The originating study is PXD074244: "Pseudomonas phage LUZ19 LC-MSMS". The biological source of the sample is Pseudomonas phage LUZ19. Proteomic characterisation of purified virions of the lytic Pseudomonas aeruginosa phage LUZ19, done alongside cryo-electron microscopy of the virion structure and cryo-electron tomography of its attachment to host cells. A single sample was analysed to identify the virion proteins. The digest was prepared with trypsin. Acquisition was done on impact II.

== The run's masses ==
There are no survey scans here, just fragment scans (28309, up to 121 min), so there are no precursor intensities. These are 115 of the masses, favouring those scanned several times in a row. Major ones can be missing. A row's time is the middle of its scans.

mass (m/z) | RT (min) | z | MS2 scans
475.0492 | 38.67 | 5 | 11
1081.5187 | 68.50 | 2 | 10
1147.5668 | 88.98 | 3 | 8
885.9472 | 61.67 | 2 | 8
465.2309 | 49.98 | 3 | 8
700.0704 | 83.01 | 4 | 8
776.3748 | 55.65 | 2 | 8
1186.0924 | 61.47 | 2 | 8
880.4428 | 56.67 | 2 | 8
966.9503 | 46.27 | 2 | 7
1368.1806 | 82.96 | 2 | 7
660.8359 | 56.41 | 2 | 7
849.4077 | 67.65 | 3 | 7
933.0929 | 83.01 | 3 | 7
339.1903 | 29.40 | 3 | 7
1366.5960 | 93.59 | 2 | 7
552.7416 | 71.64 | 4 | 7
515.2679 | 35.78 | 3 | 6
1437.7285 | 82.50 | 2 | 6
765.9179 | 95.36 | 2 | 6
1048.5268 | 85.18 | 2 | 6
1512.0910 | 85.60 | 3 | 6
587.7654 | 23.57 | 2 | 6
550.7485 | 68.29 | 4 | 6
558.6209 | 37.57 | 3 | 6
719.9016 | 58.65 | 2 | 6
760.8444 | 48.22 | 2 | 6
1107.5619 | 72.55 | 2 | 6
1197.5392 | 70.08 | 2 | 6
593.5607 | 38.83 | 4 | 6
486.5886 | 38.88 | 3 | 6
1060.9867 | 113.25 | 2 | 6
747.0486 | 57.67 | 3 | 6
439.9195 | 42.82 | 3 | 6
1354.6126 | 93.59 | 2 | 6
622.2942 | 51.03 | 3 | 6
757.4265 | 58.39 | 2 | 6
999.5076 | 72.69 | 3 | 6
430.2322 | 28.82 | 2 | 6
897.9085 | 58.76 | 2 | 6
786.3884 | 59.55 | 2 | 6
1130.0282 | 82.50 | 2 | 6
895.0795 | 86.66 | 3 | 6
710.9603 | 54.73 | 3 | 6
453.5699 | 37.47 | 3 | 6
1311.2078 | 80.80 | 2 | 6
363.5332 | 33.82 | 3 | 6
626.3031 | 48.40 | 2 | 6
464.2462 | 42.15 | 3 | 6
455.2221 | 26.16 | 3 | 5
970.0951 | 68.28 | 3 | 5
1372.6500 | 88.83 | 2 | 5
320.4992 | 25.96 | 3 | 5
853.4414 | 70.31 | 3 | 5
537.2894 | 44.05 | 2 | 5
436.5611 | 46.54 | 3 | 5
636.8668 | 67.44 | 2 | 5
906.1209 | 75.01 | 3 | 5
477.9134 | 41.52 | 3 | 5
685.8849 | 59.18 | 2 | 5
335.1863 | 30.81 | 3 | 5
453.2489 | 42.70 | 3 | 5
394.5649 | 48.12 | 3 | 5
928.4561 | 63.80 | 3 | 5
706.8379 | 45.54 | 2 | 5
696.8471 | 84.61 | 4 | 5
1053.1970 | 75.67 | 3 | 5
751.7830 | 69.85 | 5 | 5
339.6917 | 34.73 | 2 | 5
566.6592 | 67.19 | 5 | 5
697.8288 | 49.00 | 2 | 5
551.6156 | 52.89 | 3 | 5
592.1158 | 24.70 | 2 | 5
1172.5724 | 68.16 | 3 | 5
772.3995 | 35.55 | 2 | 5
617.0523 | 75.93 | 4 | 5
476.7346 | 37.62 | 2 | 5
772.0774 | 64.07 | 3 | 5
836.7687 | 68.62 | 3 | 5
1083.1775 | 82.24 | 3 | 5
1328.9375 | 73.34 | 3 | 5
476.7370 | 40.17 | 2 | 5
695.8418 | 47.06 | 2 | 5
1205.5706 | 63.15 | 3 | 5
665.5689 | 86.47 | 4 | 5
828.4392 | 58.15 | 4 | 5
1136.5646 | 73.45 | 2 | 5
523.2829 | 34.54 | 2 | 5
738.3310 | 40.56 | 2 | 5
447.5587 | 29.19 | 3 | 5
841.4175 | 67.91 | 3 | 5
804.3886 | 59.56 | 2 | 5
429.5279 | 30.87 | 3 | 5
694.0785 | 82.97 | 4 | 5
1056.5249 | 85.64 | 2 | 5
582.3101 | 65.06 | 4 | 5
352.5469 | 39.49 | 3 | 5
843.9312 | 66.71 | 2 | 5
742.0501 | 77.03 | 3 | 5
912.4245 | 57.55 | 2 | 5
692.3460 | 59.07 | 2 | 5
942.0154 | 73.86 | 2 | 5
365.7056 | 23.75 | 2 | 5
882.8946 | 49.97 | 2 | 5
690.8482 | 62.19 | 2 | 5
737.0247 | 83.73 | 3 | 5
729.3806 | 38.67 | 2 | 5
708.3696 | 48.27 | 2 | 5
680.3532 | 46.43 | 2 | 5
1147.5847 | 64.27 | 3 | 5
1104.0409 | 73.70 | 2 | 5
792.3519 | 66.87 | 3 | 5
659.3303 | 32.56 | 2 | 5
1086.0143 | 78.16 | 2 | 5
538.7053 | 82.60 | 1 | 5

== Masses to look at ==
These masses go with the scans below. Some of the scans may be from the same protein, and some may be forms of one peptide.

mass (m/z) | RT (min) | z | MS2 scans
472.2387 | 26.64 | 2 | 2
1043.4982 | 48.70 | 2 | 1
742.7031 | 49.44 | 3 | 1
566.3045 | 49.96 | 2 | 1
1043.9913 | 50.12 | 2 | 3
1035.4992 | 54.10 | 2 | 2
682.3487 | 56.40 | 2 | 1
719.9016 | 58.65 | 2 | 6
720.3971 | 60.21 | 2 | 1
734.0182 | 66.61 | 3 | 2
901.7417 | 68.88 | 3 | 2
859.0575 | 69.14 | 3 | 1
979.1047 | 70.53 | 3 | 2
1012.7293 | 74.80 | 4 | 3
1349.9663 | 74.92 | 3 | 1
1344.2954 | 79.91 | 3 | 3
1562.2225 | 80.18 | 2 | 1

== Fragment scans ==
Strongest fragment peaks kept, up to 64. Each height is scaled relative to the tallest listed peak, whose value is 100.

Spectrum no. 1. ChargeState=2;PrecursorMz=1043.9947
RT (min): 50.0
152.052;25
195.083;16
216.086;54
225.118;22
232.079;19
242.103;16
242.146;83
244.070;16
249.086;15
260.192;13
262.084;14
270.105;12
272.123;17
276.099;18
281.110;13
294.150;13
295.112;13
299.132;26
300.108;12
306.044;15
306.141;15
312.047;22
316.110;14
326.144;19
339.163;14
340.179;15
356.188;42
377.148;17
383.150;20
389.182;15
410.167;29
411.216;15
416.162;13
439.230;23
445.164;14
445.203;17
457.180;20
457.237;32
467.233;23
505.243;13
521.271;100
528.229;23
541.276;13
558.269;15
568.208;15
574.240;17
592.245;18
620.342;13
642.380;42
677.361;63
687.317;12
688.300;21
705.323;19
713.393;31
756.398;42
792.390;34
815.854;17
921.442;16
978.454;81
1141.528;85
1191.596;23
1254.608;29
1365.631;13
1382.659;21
Leading candidate: LQNTTM[Oxidation]QLYGEN[Deamidated]GVC[Carbamidomethyl]TLK (prob. 99%)
Interpreted peaks: y4 at 521.271; y10 at 1141.528; b2 at 242.146; y9 at 978.454; y6 at 677.361; b3 at 356.188; y7 at 792.390; b4 at 457.237; y11 at 1254.608; b4-18 at 439.230; y12 at 1382.659; b6-17 at 688.300; b6 at 705.323; internal M[Oxidation]Q at 276.099; internal N[Deamidated]GV at 272.123; internal TM[Oxidation]Q at 377.148; internal QNTT at 445.203; y8 at 921.442; internal M[Oxidation]QL at 389.182; b3-17 at 339.163; internal C[Carbamidomethyl]T at 262.084; y5 at 620.342; y12-17 at 1365.631; y2 at 260.192; b6-18 at 687.317

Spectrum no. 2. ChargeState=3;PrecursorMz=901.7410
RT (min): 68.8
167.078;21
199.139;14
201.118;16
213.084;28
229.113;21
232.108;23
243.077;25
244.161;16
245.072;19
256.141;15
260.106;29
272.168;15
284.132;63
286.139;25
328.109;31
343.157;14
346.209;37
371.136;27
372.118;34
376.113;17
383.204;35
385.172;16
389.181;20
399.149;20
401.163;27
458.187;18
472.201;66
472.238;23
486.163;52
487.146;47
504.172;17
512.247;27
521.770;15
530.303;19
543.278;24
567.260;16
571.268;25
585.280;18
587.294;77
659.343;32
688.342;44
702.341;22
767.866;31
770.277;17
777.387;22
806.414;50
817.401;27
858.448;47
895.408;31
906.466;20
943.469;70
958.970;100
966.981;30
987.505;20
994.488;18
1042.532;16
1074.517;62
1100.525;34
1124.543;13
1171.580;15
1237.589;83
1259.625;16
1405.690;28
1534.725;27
Leading candidate: QMEDPDAPWVEFSEVHFEQAGVR (prob. 99%)
Interpreted peaks: y16^2+ at 958.970; y8 at 943.469; b4-18 at 486.163; y7 at 806.414; b4-17 at 487.146; internal PWV at 383.204; y19^2+ at 1100.525; b3-17 at 372.118; y6 at 659.343; y13^2+ at 767.866; b2 at 260.106; y12 at 1405.690; y14^2+ at 817.401; b3-18 at 371.136; y13 at 1534.725; internal PWVE at 512.247; b2-17 at 243.077; y8^2+ at 472.238; a2 at 232.108; internal DPDA at 399.149; y5 at 530.303; y17^2+ at 994.488; b7-17 at 770.277; b4 at 504.172; y9 at 1042.532; y9^2+ at 521.770; y10 at 1171.580

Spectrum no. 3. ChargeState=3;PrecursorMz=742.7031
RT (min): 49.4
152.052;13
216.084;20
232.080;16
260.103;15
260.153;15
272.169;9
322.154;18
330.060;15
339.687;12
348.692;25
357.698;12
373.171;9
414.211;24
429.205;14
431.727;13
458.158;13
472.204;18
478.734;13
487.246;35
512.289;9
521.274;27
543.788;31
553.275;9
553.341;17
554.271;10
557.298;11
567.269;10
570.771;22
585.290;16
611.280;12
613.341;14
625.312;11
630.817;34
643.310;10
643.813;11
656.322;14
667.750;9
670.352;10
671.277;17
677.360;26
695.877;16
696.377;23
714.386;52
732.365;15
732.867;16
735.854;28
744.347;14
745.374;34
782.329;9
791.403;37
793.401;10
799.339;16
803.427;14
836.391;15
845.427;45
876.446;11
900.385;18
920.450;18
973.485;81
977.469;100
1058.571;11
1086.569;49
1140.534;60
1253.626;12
Leading candidate: RLQNTTMQLYGENGVC[Carbamidomethyl]TLK (prob. 99%)
Interpreted peaks: y9 at 977.469; b8 at 973.485; y10 at 1140.534; b6 at 714.386; b9 at 1086.569; b7 at 845.427; y7 at 791.403; b8^2+ at 487.246; b9^2+ at 543.788; y4 at 521.274; y6 at 677.360; b6-18^2+ at 348.692; b7-18^2+ at 414.211; b6-18 at 696.377; y10^2+ at 570.771; y8 at 920.450; internal MQ at 260.103; b5 at 613.341; b8-17^2+ at 478.734; b6^2+ at 357.698; y11 at 1253.626; a9 at 1058.571; b4 at 512.289

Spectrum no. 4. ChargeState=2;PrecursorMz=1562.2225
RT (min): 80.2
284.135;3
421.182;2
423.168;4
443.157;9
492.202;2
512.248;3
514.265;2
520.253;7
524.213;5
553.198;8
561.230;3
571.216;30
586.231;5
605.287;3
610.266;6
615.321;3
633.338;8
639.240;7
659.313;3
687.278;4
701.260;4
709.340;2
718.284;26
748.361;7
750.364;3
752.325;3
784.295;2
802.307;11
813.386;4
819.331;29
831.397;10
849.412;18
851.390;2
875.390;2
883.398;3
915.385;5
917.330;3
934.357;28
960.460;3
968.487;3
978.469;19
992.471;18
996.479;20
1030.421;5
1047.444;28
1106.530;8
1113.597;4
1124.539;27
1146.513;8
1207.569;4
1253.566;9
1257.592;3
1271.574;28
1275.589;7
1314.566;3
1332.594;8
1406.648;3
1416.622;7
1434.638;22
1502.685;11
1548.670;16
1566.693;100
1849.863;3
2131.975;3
Leading candidate: C[Carbamidomethyl]ITADKPLTLTMQMEDPDAPWVEFSEV (prob. 60%); alternatively none of these (prob. 40%)
Interpreted peaks: y8 at 992.471; y11 at 1275.589; y5 at 610.266; b10 at 1113.597; b19 at 2131.975; b5 at 561.230; b22^2+ at 1257.592; y6 at 709.340

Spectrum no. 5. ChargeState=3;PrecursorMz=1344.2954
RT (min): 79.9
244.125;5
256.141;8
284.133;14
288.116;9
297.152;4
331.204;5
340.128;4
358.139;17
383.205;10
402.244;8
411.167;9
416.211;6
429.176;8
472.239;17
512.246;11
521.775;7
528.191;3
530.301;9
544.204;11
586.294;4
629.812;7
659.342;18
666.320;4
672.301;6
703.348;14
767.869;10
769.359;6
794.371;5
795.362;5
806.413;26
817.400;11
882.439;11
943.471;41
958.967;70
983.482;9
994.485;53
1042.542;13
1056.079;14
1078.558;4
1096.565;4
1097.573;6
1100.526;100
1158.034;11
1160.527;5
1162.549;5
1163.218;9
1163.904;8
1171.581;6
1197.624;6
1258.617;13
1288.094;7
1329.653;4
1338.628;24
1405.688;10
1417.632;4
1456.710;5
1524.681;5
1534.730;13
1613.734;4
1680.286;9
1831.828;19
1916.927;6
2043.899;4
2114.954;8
Against scan 2, the neutral mass is about 1327.66 Da heavier. The peaks in common include scan 2's y10, y12, y13, y13^2+, y14^2+, y16^2+, y17^2+ and y19^2+. Moved by the same mass: scan 2's b4 to 1831.828 (b16 here).
Leading candidate: C[Pyro-carbamidomethyl]ITADKPLTLTMQMEDPDAPWVEFSEVHFEQAGVR (prob. 70%); alternatively none of these (prob. 30%)
Interpreted peaks: y19^2+ at 1100.526; y16^2+ at 958.967; y17^2+ at 994.485; y8 at 943.471; y7 at 806.413; p-17^3+ at 1338.628; b16 at 1831.828; y6 at 659.342; y8^2+ at 472.239; b3 at 358.139; y12^2+ at 703.348; y9 at 1042.542; y13 at 1534.730; y11 at 1258.617; b5 at 544.204; internal PWVE at 512.246; y14^2+ at 817.400; y20^2+ at 1158.034; b8 at 882.439; y12 at 1405.688; y13^2+ at 767.869; internal PWV at 383.205; internal TAD at 288.116; b4-18 at 411.167; b9 at 983.482; y29^2+ at 1680.286; y5 at 530.301; b4 at 429.176; y4 at 402.244; b19 at 2114.954; y9^2+ at 521.775; y11^2+ at 629.812; y22^2+ at 1288.094; b11 at 1197.624; b7 at 769.359; y16 at 1916.927; internal TADK at 416.211; b6 at 672.301; y10 at 1171.581; b13 at 1456.710; y3 at 331.204; y26^2+ at 1524.681; b14^2+ at 794.371; y10^2+ at 586.294; b10-18 at 1078.558; b3-18 at 340.128; y24^2+ at 1417.632; internal PDAPWV at 666.320; b10 at 1096.565; b18 at 2043.899

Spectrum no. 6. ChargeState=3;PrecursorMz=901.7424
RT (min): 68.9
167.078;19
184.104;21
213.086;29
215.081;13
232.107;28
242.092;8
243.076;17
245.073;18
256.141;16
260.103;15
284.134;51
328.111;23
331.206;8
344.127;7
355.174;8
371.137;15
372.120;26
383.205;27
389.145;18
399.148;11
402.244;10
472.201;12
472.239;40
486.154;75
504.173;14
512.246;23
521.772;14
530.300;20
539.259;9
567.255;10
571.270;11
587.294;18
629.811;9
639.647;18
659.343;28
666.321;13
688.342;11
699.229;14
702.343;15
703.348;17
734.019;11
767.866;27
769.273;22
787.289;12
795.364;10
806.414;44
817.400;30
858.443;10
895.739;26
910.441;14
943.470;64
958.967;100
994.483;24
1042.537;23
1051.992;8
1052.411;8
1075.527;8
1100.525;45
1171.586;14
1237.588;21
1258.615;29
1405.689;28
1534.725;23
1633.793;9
Same precursor as scan 2 and at about the same time. The peaks in common include that scan's y10, y12, y13, y13^2+, y14^2+, y16^2+, y17^2+ and y19^2+.
Leading candidate: QMEDPDAPWVEFSEVHFEQAGVR (prob. 99%)
Interpreted peaks: y16^2+ at 958.967; y8 at 943.470; y19^2+ at 1100.525; y7 at 806.414; y8^2+ at 472.239; y14^2+ at 817.400; internal DP at 213.086; y11 at 1258.615; a2 at 232.107; y6 at 659.343; y12 at 1405.689; internal PWV at 383.205; y13^2+ at 767.866; b3-17 at 372.120; p-18^3+ at 895.739; y17^2+ at 994.483; internal DPD at 328.111; internal PWVE at 512.246; y9 at 1042.537; y13 at 1534.725; b7-18 at 769.273; y5 at 530.300; b3 at 389.145; b2-17 at 243.076; y12^2+ at 703.348; b3-18 at 371.137; b2 at 260.103; y9^2+ at 521.772; b6-17 at 699.229; y10 at 1171.586; y15^2+ at 910.441; b4 at 504.173; internal PDAPWV at 666.321; b7 at 787.289; internal DPDA at 399.148; internal PDAPW at 567.255; y4 at 402.244; y14 at 1633.793; y11^2+ at 629.811; b9-18 at 1052.411; y3 at 331.206; y18^2+ at 1051.992; internal APW at 355.174; b2-18 at 242.092

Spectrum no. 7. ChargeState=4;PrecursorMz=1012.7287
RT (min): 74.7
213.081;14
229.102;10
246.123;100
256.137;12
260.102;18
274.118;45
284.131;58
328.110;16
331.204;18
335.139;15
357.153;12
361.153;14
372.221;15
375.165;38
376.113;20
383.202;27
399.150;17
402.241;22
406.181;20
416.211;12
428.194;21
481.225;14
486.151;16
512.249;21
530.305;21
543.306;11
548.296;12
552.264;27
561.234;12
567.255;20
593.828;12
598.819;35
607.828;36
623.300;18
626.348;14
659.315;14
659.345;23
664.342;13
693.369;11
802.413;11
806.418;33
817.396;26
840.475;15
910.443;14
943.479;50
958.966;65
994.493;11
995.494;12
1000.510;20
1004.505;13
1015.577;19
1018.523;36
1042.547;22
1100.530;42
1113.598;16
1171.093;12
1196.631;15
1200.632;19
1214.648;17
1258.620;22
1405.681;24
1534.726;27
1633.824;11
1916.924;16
Against scan 6, this peptide measures about 1344.68 Da heavier. The peaks in common include that scan's y12, y13, y14, y14^2+, y15^2+, y16^2+, y17^2+ and y19^2+.
Leading candidate: C[Carbamidomethyl]ITADKPLTLTMQMEDPDAPWVEFSEVHFEQAGVR (prob. 98%)
Interpreted peaks: a2 at 246.123; y16^2+ at 958.966; y8 at 943.479; b2 at 274.118; y19^2+ at 1100.530; b3 at 375.165; b11^2+ at 607.828; b11-18^2+ at 598.819; y7 at 806.418; y13 at 1534.726; y14^2+ at 817.396; y12 at 1405.681; y6 at 659.345; y4 at 402.241; y9 at 1042.547; y11 at 1258.620; y5 at 530.305; b4-18 at 428.194; y13^3+ at 512.249; b9 at 1000.510; internal PDAPW at 567.255; y3 at 331.204; b11 at 1214.648; internal DPDA at 399.150; b10 at 1113.598; y16 at 1916.924; b11-18 at 1196.631; internal PWVEF at 659.315; internal TMQ at 361.153; y15^2+ at 910.443; b12-18^2+ at 664.342; b5 at 561.234; b10-18^2+ at 548.296; b3-18 at 357.153; internal TADK at 416.211; y17^2+ at 994.493; y14 at 1633.824

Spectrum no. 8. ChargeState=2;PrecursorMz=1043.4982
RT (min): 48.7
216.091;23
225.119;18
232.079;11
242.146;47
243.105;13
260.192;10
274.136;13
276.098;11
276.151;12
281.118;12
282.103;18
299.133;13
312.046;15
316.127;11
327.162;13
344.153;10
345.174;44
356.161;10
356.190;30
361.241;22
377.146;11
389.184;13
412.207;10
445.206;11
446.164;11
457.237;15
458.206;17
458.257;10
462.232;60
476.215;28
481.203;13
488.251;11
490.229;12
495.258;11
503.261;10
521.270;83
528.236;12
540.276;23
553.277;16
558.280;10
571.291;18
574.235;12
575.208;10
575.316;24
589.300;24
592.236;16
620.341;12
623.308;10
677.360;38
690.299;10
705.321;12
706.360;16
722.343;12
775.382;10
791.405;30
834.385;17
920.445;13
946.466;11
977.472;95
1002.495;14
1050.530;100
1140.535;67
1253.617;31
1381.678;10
Against scan 1, the neutral mass is about 0.99 Da lighter. Shared peaks include scan 1's b2, b3, b4, b6, y2, y4, y5 and y6. Moved by the same mass: that scan's y7 to 791.405, y8 to 920.445, y9 to 977.472, y10 to 1140.535, y11 to 1253.617.
Leading candidate: LQNTTM[Oxidation]QLYGENGVC[Carbamidomethyl]TLK (prob. 99%)
Interpreted peaks: y9 at 977.472; y4 at 521.270; y10 at 1140.535; internal QLYG at 462.232; b2 at 242.146; y6 at 677.360; y11 at 1253.617; b3 at 356.190; y7 at 791.405; b5-18 at 540.276; y3 at 361.241; b2-17 at 225.119; b4 at 457.237; internal M[Oxidation]QL at 389.184; y8 at 920.445; y5 at 620.341; internal TM[Oxidation]QL at 490.229; b6 at 705.321; b8 at 946.466; internal M[Oxidation]Q at 276.098; internal TM[Oxidation]Q at 377.146; b5 at 558.280; internal QNT at 344.153; y12 at 1381.678; y2 at 260.192; y4-18 at 503.261

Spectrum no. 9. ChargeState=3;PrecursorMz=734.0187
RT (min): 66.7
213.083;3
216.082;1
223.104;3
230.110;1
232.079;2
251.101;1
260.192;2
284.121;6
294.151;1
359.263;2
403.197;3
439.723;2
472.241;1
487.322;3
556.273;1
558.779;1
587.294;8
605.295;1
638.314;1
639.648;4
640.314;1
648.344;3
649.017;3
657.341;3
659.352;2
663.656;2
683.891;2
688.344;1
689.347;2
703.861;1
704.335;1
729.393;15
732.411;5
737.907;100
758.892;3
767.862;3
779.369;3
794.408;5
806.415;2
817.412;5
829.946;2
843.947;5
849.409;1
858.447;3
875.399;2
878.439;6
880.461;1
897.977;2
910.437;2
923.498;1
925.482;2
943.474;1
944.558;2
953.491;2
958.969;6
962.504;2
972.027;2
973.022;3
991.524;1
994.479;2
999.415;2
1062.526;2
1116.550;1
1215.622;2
Against scan 2, the neutral mass is about 503.17 Da lighter. Shared peaks include that scan's y6, y7, y8, y8^2+, y13^2+, y14^2+, y16^2+ and y17^2+.
Leading candidate: PDAPWVEFSEVHFEQAGVR (prob. 90%)
Interpreted peaks: y16^2+ at 958.969; b3 at 284.121; y14^2+ at 817.412; y16^3+ at 639.648; b2 at 213.083; y13^2+ at 767.862; y7 at 806.415; y15^2+ at 910.437; y17^2+ at 994.479; y8-18 at 925.482; y6 at 659.352; y8^2+ at 472.241; y8 at 943.474

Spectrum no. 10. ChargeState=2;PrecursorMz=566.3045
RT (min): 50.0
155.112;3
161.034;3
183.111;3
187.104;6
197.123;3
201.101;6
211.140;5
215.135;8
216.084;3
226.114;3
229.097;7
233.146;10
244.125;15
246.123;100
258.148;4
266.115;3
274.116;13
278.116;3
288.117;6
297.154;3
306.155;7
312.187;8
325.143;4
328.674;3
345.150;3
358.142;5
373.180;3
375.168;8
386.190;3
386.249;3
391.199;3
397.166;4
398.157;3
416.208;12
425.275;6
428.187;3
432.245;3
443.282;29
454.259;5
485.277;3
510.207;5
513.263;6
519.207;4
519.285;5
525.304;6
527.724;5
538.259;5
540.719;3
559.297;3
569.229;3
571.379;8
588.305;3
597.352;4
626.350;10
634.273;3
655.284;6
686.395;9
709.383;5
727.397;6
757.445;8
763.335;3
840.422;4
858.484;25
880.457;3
Leading candidate: C[Carbamidomethyl]ITADKPLTL (prob. 99%)
Interpreted peaks: a2 at 246.123; y4 at 443.282; y8 at 858.484; internal DK at 244.125; b2 at 274.116; internal TADK at 416.208; y2 at 233.146; y6 at 686.395; internal PLT at 312.187; y7 at 757.445; y5 at 571.379; y2-18 at 215.135; b3 at 375.168; internal TAD at 288.117; y4-18 at 425.275; internal DKPL at 454.259; internal PL at 211.140; b4-18 at 428.187

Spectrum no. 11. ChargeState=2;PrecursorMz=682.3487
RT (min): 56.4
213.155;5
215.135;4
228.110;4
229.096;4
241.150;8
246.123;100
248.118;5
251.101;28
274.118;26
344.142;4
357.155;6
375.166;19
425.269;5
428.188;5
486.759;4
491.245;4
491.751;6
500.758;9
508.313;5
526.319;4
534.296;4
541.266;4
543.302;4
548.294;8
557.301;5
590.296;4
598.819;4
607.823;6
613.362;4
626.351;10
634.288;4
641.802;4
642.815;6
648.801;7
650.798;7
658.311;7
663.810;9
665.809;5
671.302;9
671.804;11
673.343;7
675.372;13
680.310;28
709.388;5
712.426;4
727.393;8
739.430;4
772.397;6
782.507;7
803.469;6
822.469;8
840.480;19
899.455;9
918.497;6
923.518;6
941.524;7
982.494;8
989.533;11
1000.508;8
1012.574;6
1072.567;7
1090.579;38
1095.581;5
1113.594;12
Compared with scan 10, this peptide measures about 232.09 Da heavier. The peaks in common include scan 10's b2 and b3. Shifted by that mass: scan 10's y4 to 675.372 (y6 here), y5 to 803.469 (y7 here), y6 to 918.497 (y8 here), y7 to 989.533 (y9 here), y8 to 1090.579 (y10 here).
Leading candidate: C[Carbamidomethyl]ITADKPLTLTM (prob. 99%)
Interpreted peaks: a2 at 246.123; y10 at 1090.579; y2 at 251.101; b2 at 274.118; b3 at 375.166; y6 at 675.372; b10 at 1113.594; y9 at 989.533; b8 at 899.455; b9^2+ at 500.758; b9-18 at 982.494; b9 at 1000.508; b10-18^2+ at 548.294; p-18^2+ at 673.343; y10-18 at 1072.567; b3-18 at 357.155; b11^2+ at 607.823; y8 at 918.497; b9-18^2+ at 491.751; y7 at 803.469; b4-18 at 428.188; b10-18 at 1095.581; b10^2+ at 557.301; internal PLTLT at 526.319; y9-17^2+ at 486.759; b11-18^2+ at 598.819

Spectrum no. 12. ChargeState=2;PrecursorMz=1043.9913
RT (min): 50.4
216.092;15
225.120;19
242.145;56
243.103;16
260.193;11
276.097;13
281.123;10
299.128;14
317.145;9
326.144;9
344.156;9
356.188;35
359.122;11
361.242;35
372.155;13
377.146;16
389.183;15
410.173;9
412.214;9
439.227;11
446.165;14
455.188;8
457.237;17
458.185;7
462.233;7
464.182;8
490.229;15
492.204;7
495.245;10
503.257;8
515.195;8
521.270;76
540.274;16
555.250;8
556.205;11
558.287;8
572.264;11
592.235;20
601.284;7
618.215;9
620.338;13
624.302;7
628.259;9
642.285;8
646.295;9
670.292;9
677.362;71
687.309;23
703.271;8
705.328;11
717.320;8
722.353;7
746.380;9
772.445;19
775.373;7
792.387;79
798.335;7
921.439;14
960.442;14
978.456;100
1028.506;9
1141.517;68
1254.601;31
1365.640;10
Same precursor as scan 1 and at about the same time. The peaks in common include scan 1's y4, y5, y6, y7, y8, y9, y10 and y11.
Leading candidate: LQNTTM[Oxidation]QLYGEN[Deamidated]GVC[Carbamidomethyl]TLK (prob. 99%)
Interpreted peaks: y9 at 978.456; y7 at 792.387; y4 at 521.270; y6 at 677.362; y10 at 1141.517; b2 at 242.145; y3 at 361.242; b3 at 356.188; y11 at 1254.601; b6-18 at 687.309; b2-17 at 225.120; b4 at 457.237; internal TM[Oxidation]Q at 377.146; b5-18 at 540.274; internal TM[Oxidation]QL at 490.229; internal M[Oxidation]QL at 389.183; y9-18 at 960.442; y8 at 921.439; y5 at 620.338; b4-18 at 439.227; y2 at 260.193; b6 at 705.328; y12-17 at 1365.640; internal QNT at 344.156; internal NTT at 317.145; internal QNT-18 at 326.144; b5 at 558.287; internal NTTM[Oxidation] at 464.182; y4-18 at 503.257; y7-17 at 775.373; internal QLYG at 462.233

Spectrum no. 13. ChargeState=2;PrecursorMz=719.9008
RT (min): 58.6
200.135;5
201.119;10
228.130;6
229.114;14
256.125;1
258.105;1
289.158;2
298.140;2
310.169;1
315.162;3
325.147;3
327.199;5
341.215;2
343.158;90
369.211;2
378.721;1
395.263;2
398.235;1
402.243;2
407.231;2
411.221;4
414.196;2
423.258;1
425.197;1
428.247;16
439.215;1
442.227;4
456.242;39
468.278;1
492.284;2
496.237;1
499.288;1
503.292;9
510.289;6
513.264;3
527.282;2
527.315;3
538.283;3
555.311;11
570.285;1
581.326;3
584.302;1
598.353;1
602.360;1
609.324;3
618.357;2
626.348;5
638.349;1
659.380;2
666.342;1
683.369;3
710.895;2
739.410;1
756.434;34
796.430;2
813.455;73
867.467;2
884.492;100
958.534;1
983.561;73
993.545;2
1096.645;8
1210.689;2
Leading candidate: DLNIVAGPGVTINR (prob. 99%)
Interpreted peaks: y9 at 884.492; b3 at 343.158; y8 at 813.455; y10 at 983.561; b4 at 456.242; y7 at 756.434; a4 at 428.247; b2 at 229.114; b5 at 555.311; y4 at 503.292; y11 at 1096.645; internal NIV at 327.199; b6 at 626.348; b3-18 at 325.147; b5-17 at 538.283; a3 at 315.162; a5 at 527.315; b6-17 at 609.324; b7 at 683.369; y2 at 289.158; p-18^2+ at 710.895; y12 at 1210.689; internal LNI at 341.215; y8-17 at 796.430; y10^2+ at 492.284; y6 at 659.380; y3 at 402.243; y9-17 at 867.467; y8^2+ at 407.231; y7^2+ at 378.721; a6 at 598.353; y7-17 at 739.410; y5 at 602.360; b7-17 at 666.342; b4-17 at 439.215; internal NIVA at 398.235; internal PGVTI at 468.278

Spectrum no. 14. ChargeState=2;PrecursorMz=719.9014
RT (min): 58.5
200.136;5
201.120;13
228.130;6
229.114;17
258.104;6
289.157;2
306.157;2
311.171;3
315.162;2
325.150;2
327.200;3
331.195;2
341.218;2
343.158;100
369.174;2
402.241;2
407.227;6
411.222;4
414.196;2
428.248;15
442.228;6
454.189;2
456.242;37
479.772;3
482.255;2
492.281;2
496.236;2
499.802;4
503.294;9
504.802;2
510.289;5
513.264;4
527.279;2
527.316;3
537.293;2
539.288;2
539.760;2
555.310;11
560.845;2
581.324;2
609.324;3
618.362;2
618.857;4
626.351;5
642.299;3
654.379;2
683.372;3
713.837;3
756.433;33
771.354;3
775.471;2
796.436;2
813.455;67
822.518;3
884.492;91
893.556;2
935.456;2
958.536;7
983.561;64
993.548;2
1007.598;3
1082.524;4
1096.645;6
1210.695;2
The same precursor as scan 13 and at about the same time. Shared peaks include that scan's y7, y8, y8^2+, y9, y10, y10^2+, y11 and y12.
Leading candidate: DLNIVAGPGVTINR (prob. 99%)
Interpreted peaks: b3 at 343.158; y9 at 884.492; y8 at 813.455; y10 at 983.561; b4 at 456.242; y7 at 756.433; a4 at 428.248; a2 at 201.120; b5 at 555.310; y4 at 503.294; y8^2+ at 407.227; y11 at 1096.645; b6 at 626.351; a5 at 527.316; internal GPGV at 311.171; b6-17 at 609.324; internal NIV at 327.200; b7 at 683.372; a3 at 315.162; b5-18 at 537.293; y8-17 at 796.436; y2 at 289.157; internal LNI at 341.218; y10^2+ at 492.281; y3 at 402.241; y12 at 1210.695; b3-18 at 325.150

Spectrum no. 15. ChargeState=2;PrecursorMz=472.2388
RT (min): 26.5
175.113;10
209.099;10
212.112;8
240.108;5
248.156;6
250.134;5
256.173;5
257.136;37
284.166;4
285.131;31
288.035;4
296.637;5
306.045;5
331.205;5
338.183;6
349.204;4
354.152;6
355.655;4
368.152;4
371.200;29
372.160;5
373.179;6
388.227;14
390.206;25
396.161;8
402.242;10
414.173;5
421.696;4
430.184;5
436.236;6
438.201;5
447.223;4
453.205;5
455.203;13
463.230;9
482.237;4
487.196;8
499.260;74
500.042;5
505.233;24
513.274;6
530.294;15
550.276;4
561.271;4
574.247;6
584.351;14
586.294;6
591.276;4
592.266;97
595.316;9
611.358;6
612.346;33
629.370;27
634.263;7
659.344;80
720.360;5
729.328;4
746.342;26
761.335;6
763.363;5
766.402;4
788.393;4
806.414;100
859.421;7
Against scan 2, this peptide measures about 1759.74 Da lighter. Shared peaks include scan 2's y5, y6 and y7.
Leading candidate: HFEQAGVR (prob. 98%)
Interpreted peaks: y7 at 806.414; y6 at 659.344; a2 at 257.136; b2 at 285.131; y5 at 530.294; y4 at 402.242; p-18^2+ at 463.230; b3-18 at 396.161; y5-17 at 513.274; y2-18 at 256.173; y3 at 331.205; b3 at 414.173; y7-18 at 788.393

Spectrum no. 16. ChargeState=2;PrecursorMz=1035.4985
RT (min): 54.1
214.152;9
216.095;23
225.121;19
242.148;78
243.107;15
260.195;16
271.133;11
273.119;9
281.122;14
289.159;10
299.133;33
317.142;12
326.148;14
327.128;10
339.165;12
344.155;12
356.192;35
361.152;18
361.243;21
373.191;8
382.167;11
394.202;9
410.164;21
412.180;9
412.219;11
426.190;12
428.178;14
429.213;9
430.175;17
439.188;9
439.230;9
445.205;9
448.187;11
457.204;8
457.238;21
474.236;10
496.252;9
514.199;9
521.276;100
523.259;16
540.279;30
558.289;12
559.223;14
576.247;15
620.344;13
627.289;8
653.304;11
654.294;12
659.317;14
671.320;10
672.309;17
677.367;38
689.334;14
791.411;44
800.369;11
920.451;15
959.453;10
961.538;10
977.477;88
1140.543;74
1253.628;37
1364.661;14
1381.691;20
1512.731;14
Relative to scan 8, this peptide measures about 16.00 Da lighter. Recurring here: scan 8's y5, y6, y7, y8, y9, y10, y11 and y12. Shifted by that mass: scan 8's b6 to 689.334.
Leading candidate: LQNTTMQLYGENGVC[Carbamidomethyl]TLK (prob. 99%)
Interpreted peaks: y4 at 521.276; y9 at 977.477; b2 at 242.148; y10 at 1140.543; y7 at 791.411; y6 at 677.367; y11 at 1253.628; b3 at 356.192; b5-18 at 540.279; b4 at 457.238; y3 at 361.243; y12 at 1381.691; b2-17 at 225.121; internal TMQ at 361.152; b6-17 at 672.309; y2 at 260.195; y8 at 920.451; internal QN at 243.107; y12-17 at 1364.661; y13 at 1512.731; internal QNT-18 at 326.148; b6 at 689.334; y5 at 620.344; b5 at 558.289; internal QNT at 344.155; b3-17 at 339.165; b7-17 at 800.369; internal NTTM at 448.187; internal TMQL at 474.236; b6-18 at 671.320; y9-18 at 959.453; b4-18 at 439.230; internal QNTT at 445.205; a2 at 214.152; internal MQL at 373.191

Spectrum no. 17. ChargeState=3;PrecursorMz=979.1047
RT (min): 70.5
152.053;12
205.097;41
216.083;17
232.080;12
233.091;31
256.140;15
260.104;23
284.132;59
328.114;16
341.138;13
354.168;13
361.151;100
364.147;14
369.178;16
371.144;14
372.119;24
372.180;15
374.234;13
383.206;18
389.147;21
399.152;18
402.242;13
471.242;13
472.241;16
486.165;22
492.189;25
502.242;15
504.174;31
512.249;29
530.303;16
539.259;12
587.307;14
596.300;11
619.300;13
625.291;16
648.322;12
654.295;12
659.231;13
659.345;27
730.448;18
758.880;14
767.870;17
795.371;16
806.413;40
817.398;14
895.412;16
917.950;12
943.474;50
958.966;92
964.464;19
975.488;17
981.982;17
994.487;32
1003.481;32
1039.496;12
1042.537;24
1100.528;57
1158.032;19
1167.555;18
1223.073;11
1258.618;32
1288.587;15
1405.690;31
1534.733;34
Against scan 6, this peptide measures about 232.09 Da heavier. Recurring here: scan 6's y11, y12, y13, y13^2+, y14^2+, y16^2+, y17^2+ and y19^2+. Shifted by that mass: scan 6's b2 to 492.189 (b4 here).
Leading candidate: TMQMEDPDAPWVEFSEVHFEQAGVR (prob. 99%)
Interpreted peaks: b3 at 361.151; y16^2+ at 958.966; y19^2+ at 1100.528; y8 at 943.474; a2 at 205.097; y7 at 806.413; y13 at 1534.733; y17^2+ at 994.487; y11 at 1258.618; internal QMED at 504.174; y12 at 1405.690; b2 at 233.091; internal PWVE at 512.249; y6 at 659.345; b4 at 492.189; y9 at 1042.537; internal MQ at 260.104; internal QME at 389.147; y20^2+ at 1158.032; internal DPDA at 399.152; internal PWV at 383.206; y13^2+ at 767.870; y5 at 530.303; internal DPD at 328.114; y8^2+ at 472.241; internal EFS at 364.147; y14^2+ at 817.398; y4 at 402.242

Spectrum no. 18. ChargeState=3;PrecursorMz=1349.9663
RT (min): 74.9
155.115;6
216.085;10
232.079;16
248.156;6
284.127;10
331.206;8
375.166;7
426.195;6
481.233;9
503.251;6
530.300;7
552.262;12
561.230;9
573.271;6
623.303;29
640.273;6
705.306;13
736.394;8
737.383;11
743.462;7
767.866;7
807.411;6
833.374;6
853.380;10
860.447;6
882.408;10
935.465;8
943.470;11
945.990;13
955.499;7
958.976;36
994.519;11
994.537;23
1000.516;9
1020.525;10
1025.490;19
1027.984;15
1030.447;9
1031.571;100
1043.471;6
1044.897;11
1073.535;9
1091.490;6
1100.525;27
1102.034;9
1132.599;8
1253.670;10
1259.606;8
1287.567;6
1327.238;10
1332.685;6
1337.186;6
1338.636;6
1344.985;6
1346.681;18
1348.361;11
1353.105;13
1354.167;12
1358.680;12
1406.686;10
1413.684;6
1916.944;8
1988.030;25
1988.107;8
The same neutral mass as scan 7, at another charge and at about the same time. Recurring here: scan 7's b5, b9, y3, y5, y8, y16, y16^2+ and y19^2+.
Leading candidate: C[Carbamidomethyl]ITADKPLTLTMQMEDPDAPWVEFSEVHFEQAGVR (prob. 90%)
Interpreted peaks: y16^2+ at 958.976; y19^2+ at 1100.525; y8 at 943.470; b13^2+ at 737.383; b9 at 1000.516; b5 at 561.230; y3 at 331.206; y16 at 1916.944; y13^2+ at 767.866; b3 at 375.166; y5 at 530.300; y18-17^2+ at 1043.471

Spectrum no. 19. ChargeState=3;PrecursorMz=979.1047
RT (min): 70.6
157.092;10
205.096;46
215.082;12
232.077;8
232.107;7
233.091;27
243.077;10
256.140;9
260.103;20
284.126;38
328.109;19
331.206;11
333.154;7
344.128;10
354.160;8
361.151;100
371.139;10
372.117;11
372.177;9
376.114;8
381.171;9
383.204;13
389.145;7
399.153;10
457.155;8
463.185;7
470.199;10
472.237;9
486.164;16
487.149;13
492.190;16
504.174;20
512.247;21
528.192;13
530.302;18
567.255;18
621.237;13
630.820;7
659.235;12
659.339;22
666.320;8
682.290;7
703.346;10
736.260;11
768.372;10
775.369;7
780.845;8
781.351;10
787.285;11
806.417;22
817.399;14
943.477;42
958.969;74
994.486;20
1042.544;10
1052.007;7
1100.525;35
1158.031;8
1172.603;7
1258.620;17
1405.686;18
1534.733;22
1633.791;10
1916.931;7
The same precursor as scan 17 and at about the same time. Recurring here: scan 17's y11, y12, y13, y14^2+, y16^2+, y17^2+, y19^2+ and y20^2+.
Leading candidate: TMQMEDPDAPWVEFSEVHFEQAGVR (prob. 99%)
Interpreted peaks: b3 at 361.151; y16^2+ at 958.969; y8 at 943.477; y19^2+ at 1100.525; b2 at 233.091; y7 at 806.417; y6 at 659.339; y13 at 1534.733; internal PWVE at 512.247; internal QMED at 504.174; y17^2+ at 994.486; y12 at 1405.686; y5 at 530.302; internal PDAPW at 567.255; y11 at 1258.620; b4 at 492.190; y14^2+ at 817.399; b5 at 621.237; b2-18 at 215.082; b6 at 736.260; y3 at 331.206; y12^2+ at 703.346; b3-17 at 344.128; internal DPDA at 399.153; y9 at 1042.544; y14 at 1633.791; y8^2+ at 472.237; y20^2+ at 1158.031; internal MED at 376.114; internal PDAPWV at 666.320; internal EDPD at 457.155; y16 at 1916.931; y18^2+ at 1052.007; a3 at 333.154

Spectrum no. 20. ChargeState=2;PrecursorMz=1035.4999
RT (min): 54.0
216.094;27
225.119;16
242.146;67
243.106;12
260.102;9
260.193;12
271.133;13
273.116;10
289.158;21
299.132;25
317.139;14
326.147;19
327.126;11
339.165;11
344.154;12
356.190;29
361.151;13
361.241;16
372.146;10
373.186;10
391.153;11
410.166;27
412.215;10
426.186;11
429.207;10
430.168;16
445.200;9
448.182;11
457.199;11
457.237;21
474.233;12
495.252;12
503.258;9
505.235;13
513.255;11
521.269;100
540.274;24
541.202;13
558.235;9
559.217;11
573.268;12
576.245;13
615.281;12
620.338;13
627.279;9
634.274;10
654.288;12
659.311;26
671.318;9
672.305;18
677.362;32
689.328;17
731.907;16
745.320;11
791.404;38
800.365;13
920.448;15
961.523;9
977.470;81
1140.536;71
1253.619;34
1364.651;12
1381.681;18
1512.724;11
The same precursor as scan 16 and at about the same time. Recurring here: that scan's y6, y7, y8, y9, y10, y11, y12 and y13.
Leading candidate: LQNTTMQLYGENGVC[Carbamidomethyl]TLK (prob. 99%)
Interpreted peaks: y4 at 521.269; y9 at 977.470; y10 at 1140.536; b2 at 242.146; y7 at 791.404; y11 at 1253.619; y6 at 677.362; b3 at 356.190; b5-18 at 540.274; b4 at 457.237; internal QNT-18 at 326.147; b6-17 at 672.305; y12 at 1381.681; b6 at 689.328; y3 at 361.241; b2-17 at 225.119; y8 at 920.448; b7-17 at 800.365; y5 at 620.338; internal TMQ at 361.151; y12-17 at 1364.651; y2 at 260.193; internal TMQL at 474.233; internal QN at 243.106; internal QNT at 344.154; y13 at 1512.724; internal NTTM at 448.182; b3-17 at 339.165; internal MQL at 373.186; b6-18 at 671.318; y4-18 at 503.258; internal QNTT at 445.200

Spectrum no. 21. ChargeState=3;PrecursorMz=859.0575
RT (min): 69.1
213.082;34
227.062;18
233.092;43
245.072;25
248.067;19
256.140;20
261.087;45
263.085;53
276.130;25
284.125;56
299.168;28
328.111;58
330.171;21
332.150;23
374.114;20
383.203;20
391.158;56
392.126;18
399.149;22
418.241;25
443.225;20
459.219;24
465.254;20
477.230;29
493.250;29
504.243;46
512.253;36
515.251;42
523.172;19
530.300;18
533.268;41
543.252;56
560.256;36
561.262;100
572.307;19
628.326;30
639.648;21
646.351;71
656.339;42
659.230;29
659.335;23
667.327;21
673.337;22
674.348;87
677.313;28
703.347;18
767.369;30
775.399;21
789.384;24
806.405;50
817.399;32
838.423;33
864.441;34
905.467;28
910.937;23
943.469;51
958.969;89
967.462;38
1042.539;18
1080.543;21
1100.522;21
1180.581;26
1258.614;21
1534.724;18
Compared with scan 2, this peptide measures about 128.05 Da lighter. Recurring here: that scan's y5, y7, y8, y9, y13, y14^2+, y16^2+ and y19^2+.
Leading candidate: MEDPDAPWVEFSEVHFEQAGVR (prob. 99%)
Interpreted peaks: y16^2+ at 958.969; internal DPD at 328.111; internal PDA at 284.125; y8 at 943.469; y7 at 806.405; b2 at 261.087; a2 at 233.092; y14^2+ at 817.399; b6 at 659.230; y7-17 at 789.384; internal DPDA at 399.149; y19^2+ at 1100.522; y11 at 1258.614; y12^2+ at 703.347; y13 at 1534.724; y9 at 1042.539; y5 at 530.300

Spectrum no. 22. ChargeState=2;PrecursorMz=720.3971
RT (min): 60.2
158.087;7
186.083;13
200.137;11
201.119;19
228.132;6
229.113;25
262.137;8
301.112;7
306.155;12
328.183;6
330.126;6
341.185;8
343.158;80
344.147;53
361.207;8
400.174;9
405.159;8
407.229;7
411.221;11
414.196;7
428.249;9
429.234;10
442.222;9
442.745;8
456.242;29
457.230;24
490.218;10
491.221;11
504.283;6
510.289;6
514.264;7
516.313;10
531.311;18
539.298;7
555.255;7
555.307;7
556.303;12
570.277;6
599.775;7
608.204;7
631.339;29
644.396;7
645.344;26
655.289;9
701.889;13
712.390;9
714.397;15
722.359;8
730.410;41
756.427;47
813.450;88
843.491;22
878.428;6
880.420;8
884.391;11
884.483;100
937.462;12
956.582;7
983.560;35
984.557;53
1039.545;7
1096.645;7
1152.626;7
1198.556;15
Leading candidate: DLNIVAGPGVTINR as its M+1 isotope (prob. 40%); alternatively DLN[Deamidated]IVAGPGVTINR (prob. 30%); alternatively none of these (prob. 30%)
Interpreted peaks (first sequence): y9 at 884.483; y8 at 813.450; b3 at 343.158; y10 isotope at 984.557; y7 at 756.427; y10 at 983.560; b4 at 456.242; b2 at 229.113; a2 at 201.119; a4 at 428.249; y9^2+ at 442.745; y8^2+ at 407.229; y11 at 1096.645; b5 at 555.307; internal VAG at 228.132

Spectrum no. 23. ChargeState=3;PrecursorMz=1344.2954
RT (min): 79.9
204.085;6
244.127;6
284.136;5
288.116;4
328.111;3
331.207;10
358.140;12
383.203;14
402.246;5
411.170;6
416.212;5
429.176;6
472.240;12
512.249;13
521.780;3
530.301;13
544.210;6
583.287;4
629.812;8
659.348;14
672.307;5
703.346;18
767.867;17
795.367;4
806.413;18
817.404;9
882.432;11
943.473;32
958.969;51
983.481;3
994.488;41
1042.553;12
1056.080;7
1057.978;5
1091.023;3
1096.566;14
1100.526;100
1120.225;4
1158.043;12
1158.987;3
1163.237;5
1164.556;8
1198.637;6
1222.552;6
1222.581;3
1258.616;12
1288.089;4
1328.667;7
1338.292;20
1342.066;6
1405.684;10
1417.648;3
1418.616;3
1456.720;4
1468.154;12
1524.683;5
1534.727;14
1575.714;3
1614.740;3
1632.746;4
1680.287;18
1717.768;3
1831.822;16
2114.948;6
Relative to scan 18, this peptide measures about 17.01 Da lighter. The peaks in common include that scan's y3, y5, y8, y13^2+, y16^2+ and y19^2+. Moved by the same mass: that scan's b5 to 544.210, b9 to 983.481.
Leading candidate: C[Pyro-carbamidomethyl]ITADKPLTLTMQMEDPDAPWVEFSEVHFEQAGVR (prob. 70%); alternatively none of these (prob. 30%)
Interpreted peaks: y19^2+ at 1100.526; y16^2+ at 958.969; y17^2+ at 994.488; y8 at 943.473; p-18^3+ at 1338.292; y29^2+ at 1680.287; y12^2+ at 703.346; y7 at 806.413; y13^2+ at 767.867; b16 at 1831.822; y6 at 659.348; y13 at 1534.727; b10 at 1096.566; y5 at 530.301; internal PWVE at 512.249; y25^2+ at 1468.154; b3 at 358.140; y9 at 1042.553; y11 at 1258.616; y8^2+ at 472.240; y20^2+ at 1158.043; b8 at 882.432; y3 at 331.207; y12 at 1405.684; y14^2+ at 817.404; y11^2+ at 629.812; b12 at 1328.667; b4 at 429.176; b5 at 544.210; b19 at 2114.948; y21^2+ at 1222.552; b4-18 at 411.170; internal DK at 244.127; b6 at 672.307; y4 at 402.246; internal TADK at 416.212; y26^2+ at 1524.683; b19^2+ at 1057.978; internal PW at 284.136; b13 at 1456.720; y22^2+ at 1288.089; internal DPD at 328.111; y24^2+ at 1417.648; b9 at 983.481; y9^2+ at 521.780

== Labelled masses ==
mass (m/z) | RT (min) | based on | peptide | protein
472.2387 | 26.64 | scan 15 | HFEQAGVR | gp38
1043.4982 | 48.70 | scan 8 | LQNTTM[Oxidation]QLYGENGVC[Carbamidomethyl]TLK | gp38
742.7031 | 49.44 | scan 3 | RLQNTTMQLYGENGVC[Carbamidomethyl]TLK | gp38
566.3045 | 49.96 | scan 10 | C[Carbamidomethyl]ITADKPLTL | gp38
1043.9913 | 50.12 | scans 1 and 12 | LQNTTM[Oxidation]QLYGEN[Deamidated]GVC[Carbamidomethyl]TLK | gp38
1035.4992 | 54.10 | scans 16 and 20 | LQNTTMQLYGENGVC[Carbamidomethyl]TLK | gp38
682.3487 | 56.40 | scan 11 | C[Carbamidomethyl]ITADKPLTLTM | gp38
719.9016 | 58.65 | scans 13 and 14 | DLNIVAGPGVTINR | gp38
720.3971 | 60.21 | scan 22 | DLNIVAGPGVTINR as its M+1 isotope (only a guess) | gp38, if the peptide is right
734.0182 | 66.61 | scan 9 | PDAPWVEFSEVHFEQAGVR | gp38
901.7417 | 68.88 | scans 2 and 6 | QMEDPDAPWVEFSEVHFEQAGVR | gp38
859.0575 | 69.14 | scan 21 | MEDPDAPWVEFSEVHFEQAGVR | gp38
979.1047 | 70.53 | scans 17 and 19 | TMQMEDPDAPWVEFSEVHFEQAGVR | gp38
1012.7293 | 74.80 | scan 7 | C[Carbamidomethyl]ITADKPLTLTMQMEDPDAPWVEFSEVHFEQAGVR | gp38
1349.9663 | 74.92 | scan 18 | C[Carbamidomethyl]ITADKPLTLTMQMEDPDAPWVEFSEVHFEQAGVR | gp38
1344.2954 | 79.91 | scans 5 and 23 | C[Pyro-carbamidomethyl]ITADKPLTLTMQMEDPDAPWVEFSEVHFEQAGVR (uncertain) | gp38, if the peptide is right
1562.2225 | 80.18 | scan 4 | C[Carbamidomethyl]ITADKPLTLTMQMEDPDAPWVEFSEV (uncertain) | gp38, if the peptide is right

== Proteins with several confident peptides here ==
- Scans 1, 2, 3, 6, 7, 8, 9, 10, 11, 12, 13, 14, 15, 16, 17, 18, 19, 20 and 21: 11 peptides of Phage particle protein (gp38, A9J7C7). These scans cover residues 169-235 of its 251 residues. Scans 4, 5, 22 and 23 may belong here too.